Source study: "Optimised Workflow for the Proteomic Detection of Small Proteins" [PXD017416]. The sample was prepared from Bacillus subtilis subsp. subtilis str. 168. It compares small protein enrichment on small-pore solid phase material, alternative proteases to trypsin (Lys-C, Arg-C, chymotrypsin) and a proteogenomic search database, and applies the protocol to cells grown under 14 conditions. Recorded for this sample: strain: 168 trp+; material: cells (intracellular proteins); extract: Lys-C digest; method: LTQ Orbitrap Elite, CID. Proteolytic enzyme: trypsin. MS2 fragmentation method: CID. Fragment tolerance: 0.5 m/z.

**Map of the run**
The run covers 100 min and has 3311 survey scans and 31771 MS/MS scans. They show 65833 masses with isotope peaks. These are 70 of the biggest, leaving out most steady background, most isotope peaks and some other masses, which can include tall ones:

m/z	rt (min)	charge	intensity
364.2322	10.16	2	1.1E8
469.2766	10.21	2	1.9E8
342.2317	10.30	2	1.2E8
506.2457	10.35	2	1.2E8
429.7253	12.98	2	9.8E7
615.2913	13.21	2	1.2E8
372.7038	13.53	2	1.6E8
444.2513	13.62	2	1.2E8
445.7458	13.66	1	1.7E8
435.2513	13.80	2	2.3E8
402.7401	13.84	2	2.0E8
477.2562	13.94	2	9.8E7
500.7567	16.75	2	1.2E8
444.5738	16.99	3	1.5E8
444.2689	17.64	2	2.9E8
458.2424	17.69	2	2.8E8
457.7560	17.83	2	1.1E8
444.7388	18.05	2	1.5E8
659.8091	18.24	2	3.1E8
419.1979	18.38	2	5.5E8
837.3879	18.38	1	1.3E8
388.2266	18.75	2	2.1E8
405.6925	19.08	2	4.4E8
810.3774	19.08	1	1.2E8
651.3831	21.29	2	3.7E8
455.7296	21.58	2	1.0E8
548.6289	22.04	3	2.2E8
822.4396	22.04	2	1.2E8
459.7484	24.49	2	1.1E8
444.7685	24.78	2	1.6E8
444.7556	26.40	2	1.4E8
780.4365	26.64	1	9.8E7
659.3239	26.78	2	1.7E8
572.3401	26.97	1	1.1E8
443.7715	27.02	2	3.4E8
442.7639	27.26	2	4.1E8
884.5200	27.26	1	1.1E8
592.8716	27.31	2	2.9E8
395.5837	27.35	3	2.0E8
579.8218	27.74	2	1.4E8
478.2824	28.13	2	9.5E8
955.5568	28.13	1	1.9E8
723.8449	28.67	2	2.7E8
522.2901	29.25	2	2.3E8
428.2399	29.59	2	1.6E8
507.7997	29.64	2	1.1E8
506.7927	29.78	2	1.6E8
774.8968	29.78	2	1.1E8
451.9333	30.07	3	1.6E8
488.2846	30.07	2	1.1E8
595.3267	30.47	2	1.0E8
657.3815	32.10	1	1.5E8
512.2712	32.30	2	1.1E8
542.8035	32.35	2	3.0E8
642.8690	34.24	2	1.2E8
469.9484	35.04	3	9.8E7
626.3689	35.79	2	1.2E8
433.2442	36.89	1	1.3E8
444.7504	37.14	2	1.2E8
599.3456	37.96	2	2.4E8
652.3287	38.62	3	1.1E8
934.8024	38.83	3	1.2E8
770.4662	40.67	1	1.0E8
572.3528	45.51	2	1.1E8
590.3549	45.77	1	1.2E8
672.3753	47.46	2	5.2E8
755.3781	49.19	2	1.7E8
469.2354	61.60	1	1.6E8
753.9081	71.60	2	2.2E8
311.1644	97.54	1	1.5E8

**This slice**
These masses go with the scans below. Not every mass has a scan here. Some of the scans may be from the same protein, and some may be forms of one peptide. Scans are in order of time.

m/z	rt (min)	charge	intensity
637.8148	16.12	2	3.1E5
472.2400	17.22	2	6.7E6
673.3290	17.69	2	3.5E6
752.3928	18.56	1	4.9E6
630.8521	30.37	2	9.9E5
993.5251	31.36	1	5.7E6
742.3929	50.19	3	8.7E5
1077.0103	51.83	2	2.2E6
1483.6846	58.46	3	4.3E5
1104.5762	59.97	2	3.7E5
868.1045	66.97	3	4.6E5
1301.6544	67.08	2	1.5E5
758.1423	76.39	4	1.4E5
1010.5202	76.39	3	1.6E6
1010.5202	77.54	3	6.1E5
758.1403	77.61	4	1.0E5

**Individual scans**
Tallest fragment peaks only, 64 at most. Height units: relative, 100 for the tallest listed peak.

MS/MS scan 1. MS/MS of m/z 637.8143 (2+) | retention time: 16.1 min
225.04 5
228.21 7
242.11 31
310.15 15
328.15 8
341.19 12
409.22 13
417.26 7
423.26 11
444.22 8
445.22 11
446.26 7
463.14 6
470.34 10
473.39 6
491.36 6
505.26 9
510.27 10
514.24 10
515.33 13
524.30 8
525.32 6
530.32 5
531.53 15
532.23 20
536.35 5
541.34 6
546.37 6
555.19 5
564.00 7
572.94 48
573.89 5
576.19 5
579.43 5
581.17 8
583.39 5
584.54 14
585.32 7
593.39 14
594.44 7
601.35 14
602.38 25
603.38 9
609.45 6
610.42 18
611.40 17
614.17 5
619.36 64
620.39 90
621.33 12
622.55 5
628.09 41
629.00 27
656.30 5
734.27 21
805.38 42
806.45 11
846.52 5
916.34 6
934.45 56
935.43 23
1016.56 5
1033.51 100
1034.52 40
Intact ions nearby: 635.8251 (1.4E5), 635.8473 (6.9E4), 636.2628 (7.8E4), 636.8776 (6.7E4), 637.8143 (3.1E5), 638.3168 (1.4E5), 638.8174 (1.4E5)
First choice: LQVEADNEQTK
How sure: 99%
From: Protein GrpE (grpE, P15874)
Fragment matches: 505.26 is y4; 619.36 is y5; 310.15 is y5^2; 734.27 is y6; 805.38 is y7; 934.45 is y8; 1033.51 is y9; 242.11 is b2; 341.19 is b3; 470.34 is b4; 541.34 is b5; 656.30 is b6; 601.35 is y5-H2O; 602.38 is y5-NH3; 916.34 is y8-H2O; 1016.56 is y9-NH3; 225.04 is b2-NH3; 524.30 is b5-NH3; 603.38 is y5-NH3 M+1; 806.45 is y7 M+1; 935.43 is y8 M+1; 1034.52 is y9 M+1

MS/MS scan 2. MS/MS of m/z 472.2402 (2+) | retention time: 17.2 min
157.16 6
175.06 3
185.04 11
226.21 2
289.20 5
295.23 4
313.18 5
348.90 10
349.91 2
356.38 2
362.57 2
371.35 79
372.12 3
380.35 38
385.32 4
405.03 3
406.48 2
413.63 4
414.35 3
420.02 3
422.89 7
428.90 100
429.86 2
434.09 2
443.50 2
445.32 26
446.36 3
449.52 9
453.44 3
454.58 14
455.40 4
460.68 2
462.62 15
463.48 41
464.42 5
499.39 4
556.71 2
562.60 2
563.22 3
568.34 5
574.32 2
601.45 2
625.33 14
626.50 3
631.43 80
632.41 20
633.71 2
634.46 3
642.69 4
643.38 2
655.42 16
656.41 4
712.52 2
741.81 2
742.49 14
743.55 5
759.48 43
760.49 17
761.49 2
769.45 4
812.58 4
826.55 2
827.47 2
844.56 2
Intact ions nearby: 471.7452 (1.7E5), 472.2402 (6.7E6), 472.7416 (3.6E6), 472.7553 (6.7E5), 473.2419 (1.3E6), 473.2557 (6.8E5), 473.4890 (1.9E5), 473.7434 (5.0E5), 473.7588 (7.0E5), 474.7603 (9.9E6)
First choice: SPQWRGGGV
How sure: 99%
From: Large ribosomal subunit protein uL4 (rplD, P42921)
Fragment matches: 175.06 is y2; 289.20 is y4; 445.32 is y5; 631.43 is y6; 759.48 is y7; 380.35 is y7^2; 428.90 is y8^2; 185.04 is b2; 313.18 is b3; 499.39 is b4; 655.42 is b5; 769.45 is b7; 826.55 is b8; 742.49 is y7-NH3; 295.23 is b3-H2O; 463.48 is p-H2O^2; 446.36 is y5 M+1; 632.41 is y6 M+1; 656.41 is b5 M+1; 743.55 is y7-NH3 M+1; 760.49 is y7 M+1

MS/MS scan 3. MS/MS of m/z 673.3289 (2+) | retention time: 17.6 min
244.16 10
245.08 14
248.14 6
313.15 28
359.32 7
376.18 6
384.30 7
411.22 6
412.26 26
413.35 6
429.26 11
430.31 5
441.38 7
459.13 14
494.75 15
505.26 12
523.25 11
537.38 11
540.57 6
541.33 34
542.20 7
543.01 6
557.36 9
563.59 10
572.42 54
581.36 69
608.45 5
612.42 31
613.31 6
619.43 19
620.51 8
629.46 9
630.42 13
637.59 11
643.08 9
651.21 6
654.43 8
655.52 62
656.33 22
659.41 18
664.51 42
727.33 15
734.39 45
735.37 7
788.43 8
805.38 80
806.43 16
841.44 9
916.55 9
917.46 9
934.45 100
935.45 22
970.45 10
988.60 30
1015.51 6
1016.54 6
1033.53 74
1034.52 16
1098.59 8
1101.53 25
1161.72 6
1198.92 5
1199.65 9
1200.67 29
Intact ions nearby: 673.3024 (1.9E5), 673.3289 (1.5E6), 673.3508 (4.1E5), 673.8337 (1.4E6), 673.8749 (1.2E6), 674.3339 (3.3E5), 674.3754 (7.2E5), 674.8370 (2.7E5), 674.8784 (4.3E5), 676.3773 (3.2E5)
Against scan 1, this peptide measures about 71.03 Da heavier. Recurring here: that scan's y4, y5, y6, y7, y8 and y9. Shifted by that mass: that scan's b2 to 313.15 (b3 here), b3 to 412.26 (b4 here), b4 to 541.33 (b5 here), b5 to 612.42 (b6 here), b6 to 727.33 (b7 here).
First choice: ALQVEADNEQTK
How sure: 90%
From: Protein GrpE (grpE, P15874)
Fragment matches: 248.14 is y2; 376.18 is y3; 505.26 is y4; 619.43 is y5; 734.39 is y6; 805.38 is y7; 934.45 is y8; 1033.53 is y9; 1161.72 is y10; 581.36 is y10^2; 313.15 is b3; 412.26 is b4; 541.33 is b5; 612.42 is b6; 727.33 is b7; 841.44 is b8; 970.45 is b9; 1098.59 is b10; 1199.65 is b11; 917.46 is y8-NH3; 1015.51 is y9-H2O; 1016.54 is y9-NH3; 572.42 is y10-H2O^2; 523.25 is b5-H2O; 384.30 is a4; 664.51 is p-H2O^2; 413.35 is b4 M+1; 542.20 is b5 M+1; 613.31 is b6 M+1; 620.51 is y5 M+1; 735.37 is y6 M+1; 806.43 is y7 M+1; 935.45 is y8 M+1; 1034.52 is y9 M+1

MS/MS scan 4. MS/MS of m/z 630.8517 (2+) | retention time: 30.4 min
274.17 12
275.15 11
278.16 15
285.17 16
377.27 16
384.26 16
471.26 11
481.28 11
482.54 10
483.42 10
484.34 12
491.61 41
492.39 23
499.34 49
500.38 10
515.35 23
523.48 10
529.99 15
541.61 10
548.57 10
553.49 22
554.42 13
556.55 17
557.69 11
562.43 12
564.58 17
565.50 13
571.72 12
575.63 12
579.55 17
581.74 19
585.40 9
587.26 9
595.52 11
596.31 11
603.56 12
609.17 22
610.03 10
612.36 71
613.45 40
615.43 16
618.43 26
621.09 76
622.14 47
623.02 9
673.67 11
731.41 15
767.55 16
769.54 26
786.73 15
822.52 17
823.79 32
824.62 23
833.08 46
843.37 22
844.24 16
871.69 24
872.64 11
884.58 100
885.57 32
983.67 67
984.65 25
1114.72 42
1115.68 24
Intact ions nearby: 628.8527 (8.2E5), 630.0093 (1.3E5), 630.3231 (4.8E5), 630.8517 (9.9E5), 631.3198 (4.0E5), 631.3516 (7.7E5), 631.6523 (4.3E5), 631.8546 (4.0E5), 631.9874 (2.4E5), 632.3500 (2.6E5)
First choice: RLAVLSEDVMK
How sure: 99%
From: Phosphoglucomutase (pgcA, P18159)
Fragment matches: 278.16 is y2; 377.27 is y3; 492.39 is y4; 553.49 is b5; 769.54 is b7; 884.58 is b8; 983.67 is b9; 1114.72 is b10; 885.57 is b8 M+1; 984.65 is b9 M+1; 1115.68 is b10 M+1

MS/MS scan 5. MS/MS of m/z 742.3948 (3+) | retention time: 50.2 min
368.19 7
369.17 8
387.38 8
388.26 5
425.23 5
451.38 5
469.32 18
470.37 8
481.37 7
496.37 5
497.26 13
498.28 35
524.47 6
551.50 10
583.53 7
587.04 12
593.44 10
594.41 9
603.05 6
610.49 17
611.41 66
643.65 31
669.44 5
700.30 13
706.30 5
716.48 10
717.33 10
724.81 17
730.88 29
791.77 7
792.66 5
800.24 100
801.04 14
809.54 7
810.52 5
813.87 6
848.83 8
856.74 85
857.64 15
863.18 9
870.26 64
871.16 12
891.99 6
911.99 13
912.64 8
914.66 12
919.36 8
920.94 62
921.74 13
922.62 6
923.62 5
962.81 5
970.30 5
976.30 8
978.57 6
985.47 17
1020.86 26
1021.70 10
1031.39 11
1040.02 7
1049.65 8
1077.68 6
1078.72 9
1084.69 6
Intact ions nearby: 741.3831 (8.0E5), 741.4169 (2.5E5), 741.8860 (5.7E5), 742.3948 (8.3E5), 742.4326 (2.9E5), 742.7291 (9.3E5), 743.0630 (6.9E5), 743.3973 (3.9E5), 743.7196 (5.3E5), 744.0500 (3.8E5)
First choice: QGAEQIEAILASFRQNPPQK
How sure: 99%
From: Phosphoglucomutase (pgcA, P18159)
Fragment matches: 469.32 is y4; 551.50 is y9^2; 587.04 is y10^2; 643.65 is y11^2; 700.30 is y12^2; 800.24 is y14^2; 856.74 is y15^2; 920.94 is y16^2; 985.47 is y17^2; 1020.86 is y18^2; 368.19 is b4-H2O; 369.17 is b4-NH3; 497.26 is b5-NH3

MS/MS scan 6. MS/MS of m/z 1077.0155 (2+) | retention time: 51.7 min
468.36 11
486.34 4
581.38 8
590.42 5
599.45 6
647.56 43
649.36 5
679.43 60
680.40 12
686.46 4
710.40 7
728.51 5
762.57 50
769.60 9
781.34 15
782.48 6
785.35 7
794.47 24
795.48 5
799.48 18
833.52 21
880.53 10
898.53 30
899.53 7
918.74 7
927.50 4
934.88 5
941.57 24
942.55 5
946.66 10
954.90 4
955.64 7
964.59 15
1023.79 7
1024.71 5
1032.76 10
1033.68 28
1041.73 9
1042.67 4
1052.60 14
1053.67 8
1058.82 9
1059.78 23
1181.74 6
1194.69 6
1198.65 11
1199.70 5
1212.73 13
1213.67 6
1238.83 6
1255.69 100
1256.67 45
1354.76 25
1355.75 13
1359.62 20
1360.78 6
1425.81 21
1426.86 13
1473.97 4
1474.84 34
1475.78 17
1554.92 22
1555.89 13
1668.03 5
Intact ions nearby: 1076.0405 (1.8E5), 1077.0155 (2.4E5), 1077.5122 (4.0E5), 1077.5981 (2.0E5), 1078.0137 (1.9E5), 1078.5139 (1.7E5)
First choice: EGVEAIEAVGQEFDPNLHQA
How sure: 99%
From: Protein GrpE (grpE, P15874)
Fragment matches: 679.43 is y6; 794.47 is y7; 941.57 is y8; 1198.65 is y10; 1255.69 is y11; 1354.76 is y12; 1425.81 is y13; 1554.92 is y14; 486.34 is b5; 599.45 is b6; 728.51 is b7; 799.48 is b8; 898.53 is b9; 955.64 is b10; 1212.73 is b12; 1359.62 is b13; 1474.84 is b14; 1032.76 is b19^2; 1052.60 is y9-H2O; 1181.74 is y10-NH3; 581.38 is b6-H2O; 710.40 is b7-H2O; 781.34 is b8-H2O; 880.53 is b9-H2O; 1194.69 is b12-H2O; 927.50 is a10; 468.36 is y4 or b5-H2O; 680.40 is y6 M+1; 795.48 is y7 M+1; 899.53 is b9 M+1; 942.55 is y8 M+1; 1053.67 is y9-H2O M+1; 1199.70 is y10 M+1; 1213.67 is b12 M+1; 1256.67 is y11 M+1; 1355.75 is y12 M+1; 1360.78 is b13 M+1; 1426.86 is y13 M+1; 1475.78 is b14 M+1; 1555.89 is y14 M+1

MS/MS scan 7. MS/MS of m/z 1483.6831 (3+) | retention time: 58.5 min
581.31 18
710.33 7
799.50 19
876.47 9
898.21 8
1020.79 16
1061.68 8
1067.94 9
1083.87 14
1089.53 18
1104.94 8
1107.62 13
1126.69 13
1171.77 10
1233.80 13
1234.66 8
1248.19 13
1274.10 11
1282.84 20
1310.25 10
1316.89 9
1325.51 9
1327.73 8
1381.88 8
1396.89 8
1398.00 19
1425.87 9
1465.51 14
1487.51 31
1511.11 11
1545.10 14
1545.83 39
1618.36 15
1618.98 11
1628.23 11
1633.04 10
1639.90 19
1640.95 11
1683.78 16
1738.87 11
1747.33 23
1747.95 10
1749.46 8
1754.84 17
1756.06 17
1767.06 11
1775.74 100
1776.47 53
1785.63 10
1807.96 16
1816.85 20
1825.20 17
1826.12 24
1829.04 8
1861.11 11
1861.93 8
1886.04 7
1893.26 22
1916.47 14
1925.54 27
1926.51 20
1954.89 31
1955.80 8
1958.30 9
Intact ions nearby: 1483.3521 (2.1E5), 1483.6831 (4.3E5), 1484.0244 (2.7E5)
First choice: EGVEAIEAVGQEFDPN(deam)LHQAVMQAEDENYGSNIVVEEMQK with an M+1 precursor
How sure: 80%
Alternatives: EGVEAIEAVGQ(deam)EFDPNLHQAVMQAEDENYGSNIVVEEMQK with an M+1 precursor, 5%; something unlisted, 15%
From: Protein GrpE (grpE, P15874)
Fragment matches (first sequence): 1089.53 is y9; 1233.80 is y11; 1639.90 is y14; 1754.84 is y15; 1954.89 is y17; 1107.62 is y19^2; 1325.51 is y23^2; 1381.88 is y24^2; 1487.51 is y26^2; 1545.10 is y27^2; 1618.98 is y28^2; 1747.33 is y30^2; 1775.74 is y31^2; 1825.20 is y32^2; 1861.11 is y33^2; 1925.54 is y34^2; 799.50 is b8; 1893.26 is b35^2; 1767.06 is y31-H2O^2; 1916.47 is y34-H2O^2; 581.31 is b6-H2O; 710.33 is b7-H2O; 1274.10 is b24-H2O^2; 1396.89 is y12 or b26-NH3^2; 1234.66 is y11 M+1; 1640.95 is y14 M+1; 1955.80 is y17 M+1

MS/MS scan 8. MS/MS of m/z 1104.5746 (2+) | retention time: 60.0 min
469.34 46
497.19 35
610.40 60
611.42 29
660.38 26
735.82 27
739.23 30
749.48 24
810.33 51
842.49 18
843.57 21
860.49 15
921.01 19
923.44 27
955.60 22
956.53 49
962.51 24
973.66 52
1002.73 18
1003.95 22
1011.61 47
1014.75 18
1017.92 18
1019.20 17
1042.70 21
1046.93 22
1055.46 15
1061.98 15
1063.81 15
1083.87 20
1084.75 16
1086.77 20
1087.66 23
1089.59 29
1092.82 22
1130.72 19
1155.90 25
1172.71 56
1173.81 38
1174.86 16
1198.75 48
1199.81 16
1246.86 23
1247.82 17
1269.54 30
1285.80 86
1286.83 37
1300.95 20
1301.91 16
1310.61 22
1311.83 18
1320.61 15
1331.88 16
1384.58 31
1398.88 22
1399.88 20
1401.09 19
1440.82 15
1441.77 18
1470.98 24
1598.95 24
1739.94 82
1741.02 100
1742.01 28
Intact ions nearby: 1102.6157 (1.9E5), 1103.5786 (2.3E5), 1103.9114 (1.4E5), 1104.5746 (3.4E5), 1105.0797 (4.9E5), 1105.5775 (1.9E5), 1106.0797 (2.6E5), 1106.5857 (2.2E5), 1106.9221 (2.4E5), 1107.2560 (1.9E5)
First choice: (pyro)-QGAEQIEAILASFRQNPPQK
How sure: 99%
From: Phosphoglucomutase (pgcA, P18159)
Fragment matches: 469.34 is y4; 1014.75 is y8; 1172.71 is y10; 1285.80 is y11; 1398.88 is y12; 735.82 is y13^2; 1598.95 is y14; 497.19 is b5; 610.40 is b6; 739.23 is b7; 810.33 is b8; 923.44 is b9; 749.48 is b14^2; 1739.94 is b16; 1089.59 is b11-H2O; 611.42 is b6 M+1; 1173.81 is y10 M+1; 1286.83 is y11 M+1; 1399.88 is y12 M+1; 1741.02 is b16 M+1

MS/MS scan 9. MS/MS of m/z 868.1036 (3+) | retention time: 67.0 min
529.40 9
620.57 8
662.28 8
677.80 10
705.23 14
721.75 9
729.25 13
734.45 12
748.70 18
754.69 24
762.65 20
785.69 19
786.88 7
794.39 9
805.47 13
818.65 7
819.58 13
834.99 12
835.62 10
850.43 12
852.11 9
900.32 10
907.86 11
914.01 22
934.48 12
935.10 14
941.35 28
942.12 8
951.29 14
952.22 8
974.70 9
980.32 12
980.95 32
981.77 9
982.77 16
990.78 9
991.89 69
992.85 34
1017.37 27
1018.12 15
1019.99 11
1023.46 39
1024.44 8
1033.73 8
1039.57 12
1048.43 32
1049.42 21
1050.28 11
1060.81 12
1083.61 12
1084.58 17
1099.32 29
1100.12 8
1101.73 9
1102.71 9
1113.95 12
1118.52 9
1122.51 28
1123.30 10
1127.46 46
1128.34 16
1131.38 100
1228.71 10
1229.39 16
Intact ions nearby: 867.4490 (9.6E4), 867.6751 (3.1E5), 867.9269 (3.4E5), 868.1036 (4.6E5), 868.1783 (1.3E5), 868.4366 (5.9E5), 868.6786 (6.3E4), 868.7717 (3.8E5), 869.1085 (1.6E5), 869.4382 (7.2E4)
Against scan 3, this peptide measures about 1256.65 Da heavier. The peaks in common include scan 3's y6, y7 and y8.
First choice: DLLPALDSFERALQVEADNEQTK
How sure: 99%
From: Protein GrpE (grpE, P15874)
Fragment matches: 734.45 is y6; 805.47 is y7; 934.48 is y8; 990.78 is y17^2; 1131.38 is y20^2; 1101.73 is b10; 785.69 is b14^2; 834.99 is b15^2; 935.10 is b17^2; 1113.95 is b20^2; 1228.71 is b22^2; 1083.61 is b10-H2O; 620.57 is b11-H2O^2

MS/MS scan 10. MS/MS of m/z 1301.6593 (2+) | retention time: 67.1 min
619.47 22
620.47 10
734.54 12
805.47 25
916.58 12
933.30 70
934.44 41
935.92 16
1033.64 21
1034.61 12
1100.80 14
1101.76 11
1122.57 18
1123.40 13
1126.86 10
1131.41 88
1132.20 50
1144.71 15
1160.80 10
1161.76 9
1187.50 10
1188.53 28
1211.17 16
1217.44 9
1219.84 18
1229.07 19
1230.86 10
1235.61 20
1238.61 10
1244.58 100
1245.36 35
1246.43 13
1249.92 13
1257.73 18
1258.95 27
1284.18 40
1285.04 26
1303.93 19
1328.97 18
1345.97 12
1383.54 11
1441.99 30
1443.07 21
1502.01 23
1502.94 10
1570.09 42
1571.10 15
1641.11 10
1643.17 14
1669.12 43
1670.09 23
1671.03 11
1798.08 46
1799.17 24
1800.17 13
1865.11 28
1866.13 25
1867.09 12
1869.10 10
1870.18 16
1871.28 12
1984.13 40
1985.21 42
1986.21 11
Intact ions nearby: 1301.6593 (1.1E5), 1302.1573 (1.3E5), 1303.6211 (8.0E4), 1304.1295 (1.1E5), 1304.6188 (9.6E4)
The same neutral mass as scan 9, at another charge and at about the same time. Shared peaks include scan 9's y6, y7 and y20^2.
First choice: DLLPALDSFERALQVEADNEQTK
How sure: 99%
From: Protein GrpE (grpE, P15874)
Fragment matches: 619.47 is y5; 734.54 is y6; 805.47 is y7; 1033.64 is y9; 1345.97 is y12; 1502.01 is y13; 1865.11 is y16; 933.30 is y16^2; 1131.41 is y20^2; 1244.58 is y22^2; 1257.73 is b11; 1328.97 is b12; 1441.99 is b13; 1570.09 is b14; 1669.12 is b15; 1798.08 is b16; 1869.10 is b17; 1984.13 is b18; 916.58 is y8-H2O; 1144.71 is y10-NH3; 620.47 is y5 M+1; 1034.61 is y9 M+1; 1443.07 is b13 M+1; 1502.94 is y13 M+1; 1571.10 is b14 M+1; 1670.09 is b15 M+1; 1799.17 is b16 M+1; 1866.13 is y16 M+1; 1985.21 is b18 M+1

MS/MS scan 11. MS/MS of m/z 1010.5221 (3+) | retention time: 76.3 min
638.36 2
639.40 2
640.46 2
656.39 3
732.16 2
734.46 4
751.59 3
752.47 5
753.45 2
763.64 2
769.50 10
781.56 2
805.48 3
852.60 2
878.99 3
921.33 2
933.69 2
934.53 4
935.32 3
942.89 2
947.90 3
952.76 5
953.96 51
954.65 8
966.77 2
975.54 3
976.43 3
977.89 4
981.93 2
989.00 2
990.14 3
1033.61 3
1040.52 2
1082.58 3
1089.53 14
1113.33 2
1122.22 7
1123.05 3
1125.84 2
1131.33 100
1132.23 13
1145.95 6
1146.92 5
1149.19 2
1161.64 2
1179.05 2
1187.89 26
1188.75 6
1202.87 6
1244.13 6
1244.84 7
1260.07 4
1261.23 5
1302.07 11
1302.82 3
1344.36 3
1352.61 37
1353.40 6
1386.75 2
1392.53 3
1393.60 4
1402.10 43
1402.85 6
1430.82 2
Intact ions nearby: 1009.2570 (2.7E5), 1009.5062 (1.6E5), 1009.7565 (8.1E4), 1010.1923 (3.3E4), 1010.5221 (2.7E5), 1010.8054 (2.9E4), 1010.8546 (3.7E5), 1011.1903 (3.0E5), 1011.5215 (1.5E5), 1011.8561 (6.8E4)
Relative to scan 10, this peptide measures about 427.24 Da heavier. The peaks in common include scan 10's y6, y7 and y20^2.
First choice: NIVTDLLPALDSFERALQVEADNEQTK
How sure: 99%
From: Protein GrpE (grpE, P15874)
Fragment matches: 734.46 is y6; 805.48 is y7; 934.53 is y8; 1161.64 is y10; 1082.58 is y19^2; 1131.33 is y20^2; 1187.89 is y21^2; 1302.07 is y23^2; 1352.61 is y24^2; 1402.10 is y25^2; 656.39 is b6; 769.50 is b7; 752.47 is b7-NH3; 753.45 is b7-NH3 M+1

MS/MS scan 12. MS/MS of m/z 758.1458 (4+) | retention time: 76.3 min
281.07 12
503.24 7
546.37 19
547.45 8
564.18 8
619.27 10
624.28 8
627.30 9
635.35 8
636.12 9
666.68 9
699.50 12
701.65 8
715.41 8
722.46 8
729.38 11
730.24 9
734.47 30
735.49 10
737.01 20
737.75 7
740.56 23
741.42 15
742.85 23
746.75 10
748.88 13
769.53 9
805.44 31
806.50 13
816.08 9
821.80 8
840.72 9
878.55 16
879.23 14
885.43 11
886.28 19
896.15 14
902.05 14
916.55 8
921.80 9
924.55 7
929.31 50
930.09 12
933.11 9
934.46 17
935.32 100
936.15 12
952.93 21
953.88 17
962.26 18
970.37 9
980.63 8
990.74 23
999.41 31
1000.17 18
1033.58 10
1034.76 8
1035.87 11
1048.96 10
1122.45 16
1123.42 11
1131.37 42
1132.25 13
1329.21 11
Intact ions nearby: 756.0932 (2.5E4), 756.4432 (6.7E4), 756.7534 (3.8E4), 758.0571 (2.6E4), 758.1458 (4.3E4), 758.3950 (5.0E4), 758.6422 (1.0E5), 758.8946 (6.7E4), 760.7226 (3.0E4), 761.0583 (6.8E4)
The same neutral mass as scan 11, in a different charge state and at about the same time. Shared peaks include that scan's b7, y6, y7, y8 and y20^2.
First choice: NIVTDLLPALDSFERALQVEADNEQTK
How sure: 90%
From: Protein GrpE (grpE, P15874)
Fragment matches: 619.27 is y5; 734.47 is y6; 805.44 is y7; 934.46 is y8; 1033.58 is y9; 816.08 is y14^2; 933.11 is y16^2; 722.46 is y19^3; 1131.37 is y20^2; 902.05 is y24^3; 769.53 is b7; 878.55 is b16^2; 935.32 is b17^2; 999.41 is b18^2; 1048.96 is b19^2; 916.55 is y8-H2O; 735.49 is y6 M+1; 806.50 is y7 M+1; 1034.76 is y9 M+1

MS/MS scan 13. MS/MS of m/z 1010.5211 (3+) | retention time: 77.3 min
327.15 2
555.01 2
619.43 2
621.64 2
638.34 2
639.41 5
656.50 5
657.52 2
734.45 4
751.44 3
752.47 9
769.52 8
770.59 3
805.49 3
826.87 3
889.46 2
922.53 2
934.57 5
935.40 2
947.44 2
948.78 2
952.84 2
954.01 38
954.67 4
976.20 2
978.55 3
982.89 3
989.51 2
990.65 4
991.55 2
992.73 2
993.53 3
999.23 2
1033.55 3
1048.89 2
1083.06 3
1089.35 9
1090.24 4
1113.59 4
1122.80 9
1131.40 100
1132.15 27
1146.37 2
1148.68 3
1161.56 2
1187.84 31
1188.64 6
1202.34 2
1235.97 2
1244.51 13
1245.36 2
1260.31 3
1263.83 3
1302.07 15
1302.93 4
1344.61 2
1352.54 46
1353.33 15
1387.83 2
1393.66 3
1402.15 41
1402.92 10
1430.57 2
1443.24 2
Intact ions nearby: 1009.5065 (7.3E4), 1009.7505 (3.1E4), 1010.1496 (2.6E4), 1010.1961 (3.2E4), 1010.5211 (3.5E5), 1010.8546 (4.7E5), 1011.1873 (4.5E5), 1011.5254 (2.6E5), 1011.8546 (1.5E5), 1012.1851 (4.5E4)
The same precursor as scan 11. Recurring here: scan 11's y6, y7, y8, y20^2, y21^2, y23^2, y24^2 and y25^2.
First choice: NIVTDLLPALDSFERALQVEADNEQTK
How sure: 99%
From: Protein GrpE (grpE, P15874)
Fragment matches: 619.43 is y5; 734.45 is y6; 805.49 is y7; 934.57 is y8; 1033.55 is y9; 889.46 is y15^2; 1131.40 is y20^2; 1187.84 is y21^2; 1244.51 is y22^2; 1302.07 is y23^2; 1352.54 is y24^2; 1402.15 is y25^2; 327.15 is b3; 656.50 is b6; 769.52 is b7; 1048.89 is b19^2; 639.41 is b6-NH3; 752.47 is b7-NH3; 657.52 is b6 M+1; 770.59 is b7 M+1; 935.40 is y8 M+1

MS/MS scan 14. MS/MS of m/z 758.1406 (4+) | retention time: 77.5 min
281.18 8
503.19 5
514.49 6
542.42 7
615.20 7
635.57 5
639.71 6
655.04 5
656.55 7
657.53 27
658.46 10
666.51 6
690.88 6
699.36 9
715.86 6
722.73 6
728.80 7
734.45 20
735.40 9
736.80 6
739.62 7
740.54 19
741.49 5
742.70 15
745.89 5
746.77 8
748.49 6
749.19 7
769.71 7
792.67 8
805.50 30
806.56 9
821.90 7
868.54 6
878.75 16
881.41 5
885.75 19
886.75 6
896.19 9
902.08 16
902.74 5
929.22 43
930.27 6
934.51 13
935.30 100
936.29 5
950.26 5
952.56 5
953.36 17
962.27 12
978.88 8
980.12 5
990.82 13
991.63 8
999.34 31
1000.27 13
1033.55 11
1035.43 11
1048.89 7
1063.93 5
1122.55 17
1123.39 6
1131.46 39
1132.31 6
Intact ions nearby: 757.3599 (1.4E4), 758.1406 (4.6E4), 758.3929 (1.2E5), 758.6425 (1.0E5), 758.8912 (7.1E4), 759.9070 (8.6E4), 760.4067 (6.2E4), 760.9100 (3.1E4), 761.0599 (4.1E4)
Same neutral mass as scan 13, at another charge and at about the same time. Recurring here: that scan's b6, b7, b19^2, y6, y7, y8, y9 and y20^2.
First choice: NIVTDLLPALDSFERALQVEADNEQTK
How sure: 90%
From: Protein GrpE (grpE, P15874)
Fragment matches: 734.45 is y6; 805.50 is y7; 934.51 is y8; 1033.55 is y9; 1131.46 is y20^2; 902.08 is y24^3; 656.55 is b6; 769.71 is b7; 878.75 is b16^2; 935.30 is b17^2; 999.34 is b18^2; 1048.89 is b19^2; 742.70 is y13-H2O^2; 990.82 is y17^2 or b18-NH3^2; 735.40 is y6 M+1; 806.56 is y7 M+1

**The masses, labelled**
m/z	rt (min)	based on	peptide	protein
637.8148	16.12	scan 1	LQVEADNEQTK	grpE
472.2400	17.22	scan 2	SPQWRGGGV	rplD
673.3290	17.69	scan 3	ALQVEADNEQTK	grpE
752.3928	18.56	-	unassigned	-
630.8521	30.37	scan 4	RLAVLSEDVMK	pgcA
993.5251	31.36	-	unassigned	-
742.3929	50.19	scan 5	QGAEQIEAILASFRQNPPQK	pgcA
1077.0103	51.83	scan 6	EGVEAIEAVGQEFDPNLHQA	grpE
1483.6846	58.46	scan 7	EGVEAIEAVGQEFDPN(deam)LHQAVMQAEDENYGSNIVVEEMQK with an M+1 precursor (uncertain)	grpE
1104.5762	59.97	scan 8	(pyro)-QGAEQIEAILASFRQNPPQK	pgcA
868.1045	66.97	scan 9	DLLPALDSFERALQVEADNEQTK	grpE
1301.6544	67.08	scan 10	DLLPALDSFERALQVEADNEQTK	grpE
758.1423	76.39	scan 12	NIVTDLLPALDSFERALQVEADNEQTK	grpE
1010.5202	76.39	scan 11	NIVTDLLPALDSFERALQVEADNEQTK	grpE
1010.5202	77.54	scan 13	NIVTDLLPALDSFERALQVEADNEQTK	grpE
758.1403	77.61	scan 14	NIVTDLLPALDSFERALQVEADNEQTK	grpE

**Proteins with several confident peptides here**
- Scans 1, 3, 6, 7, 9, 10, 11, 12, 13 and 14: 6 peptides of Protein GrpE (grpE, P15874). These scans cover residues 84-110 and 130-169 of its 187 residues.
- Scans 4, 5 and 8: 2 peptides of Phosphoglucomutase (pgcA, P18159). These scans cover residues 467-486 and 560-570 of its 581 residues.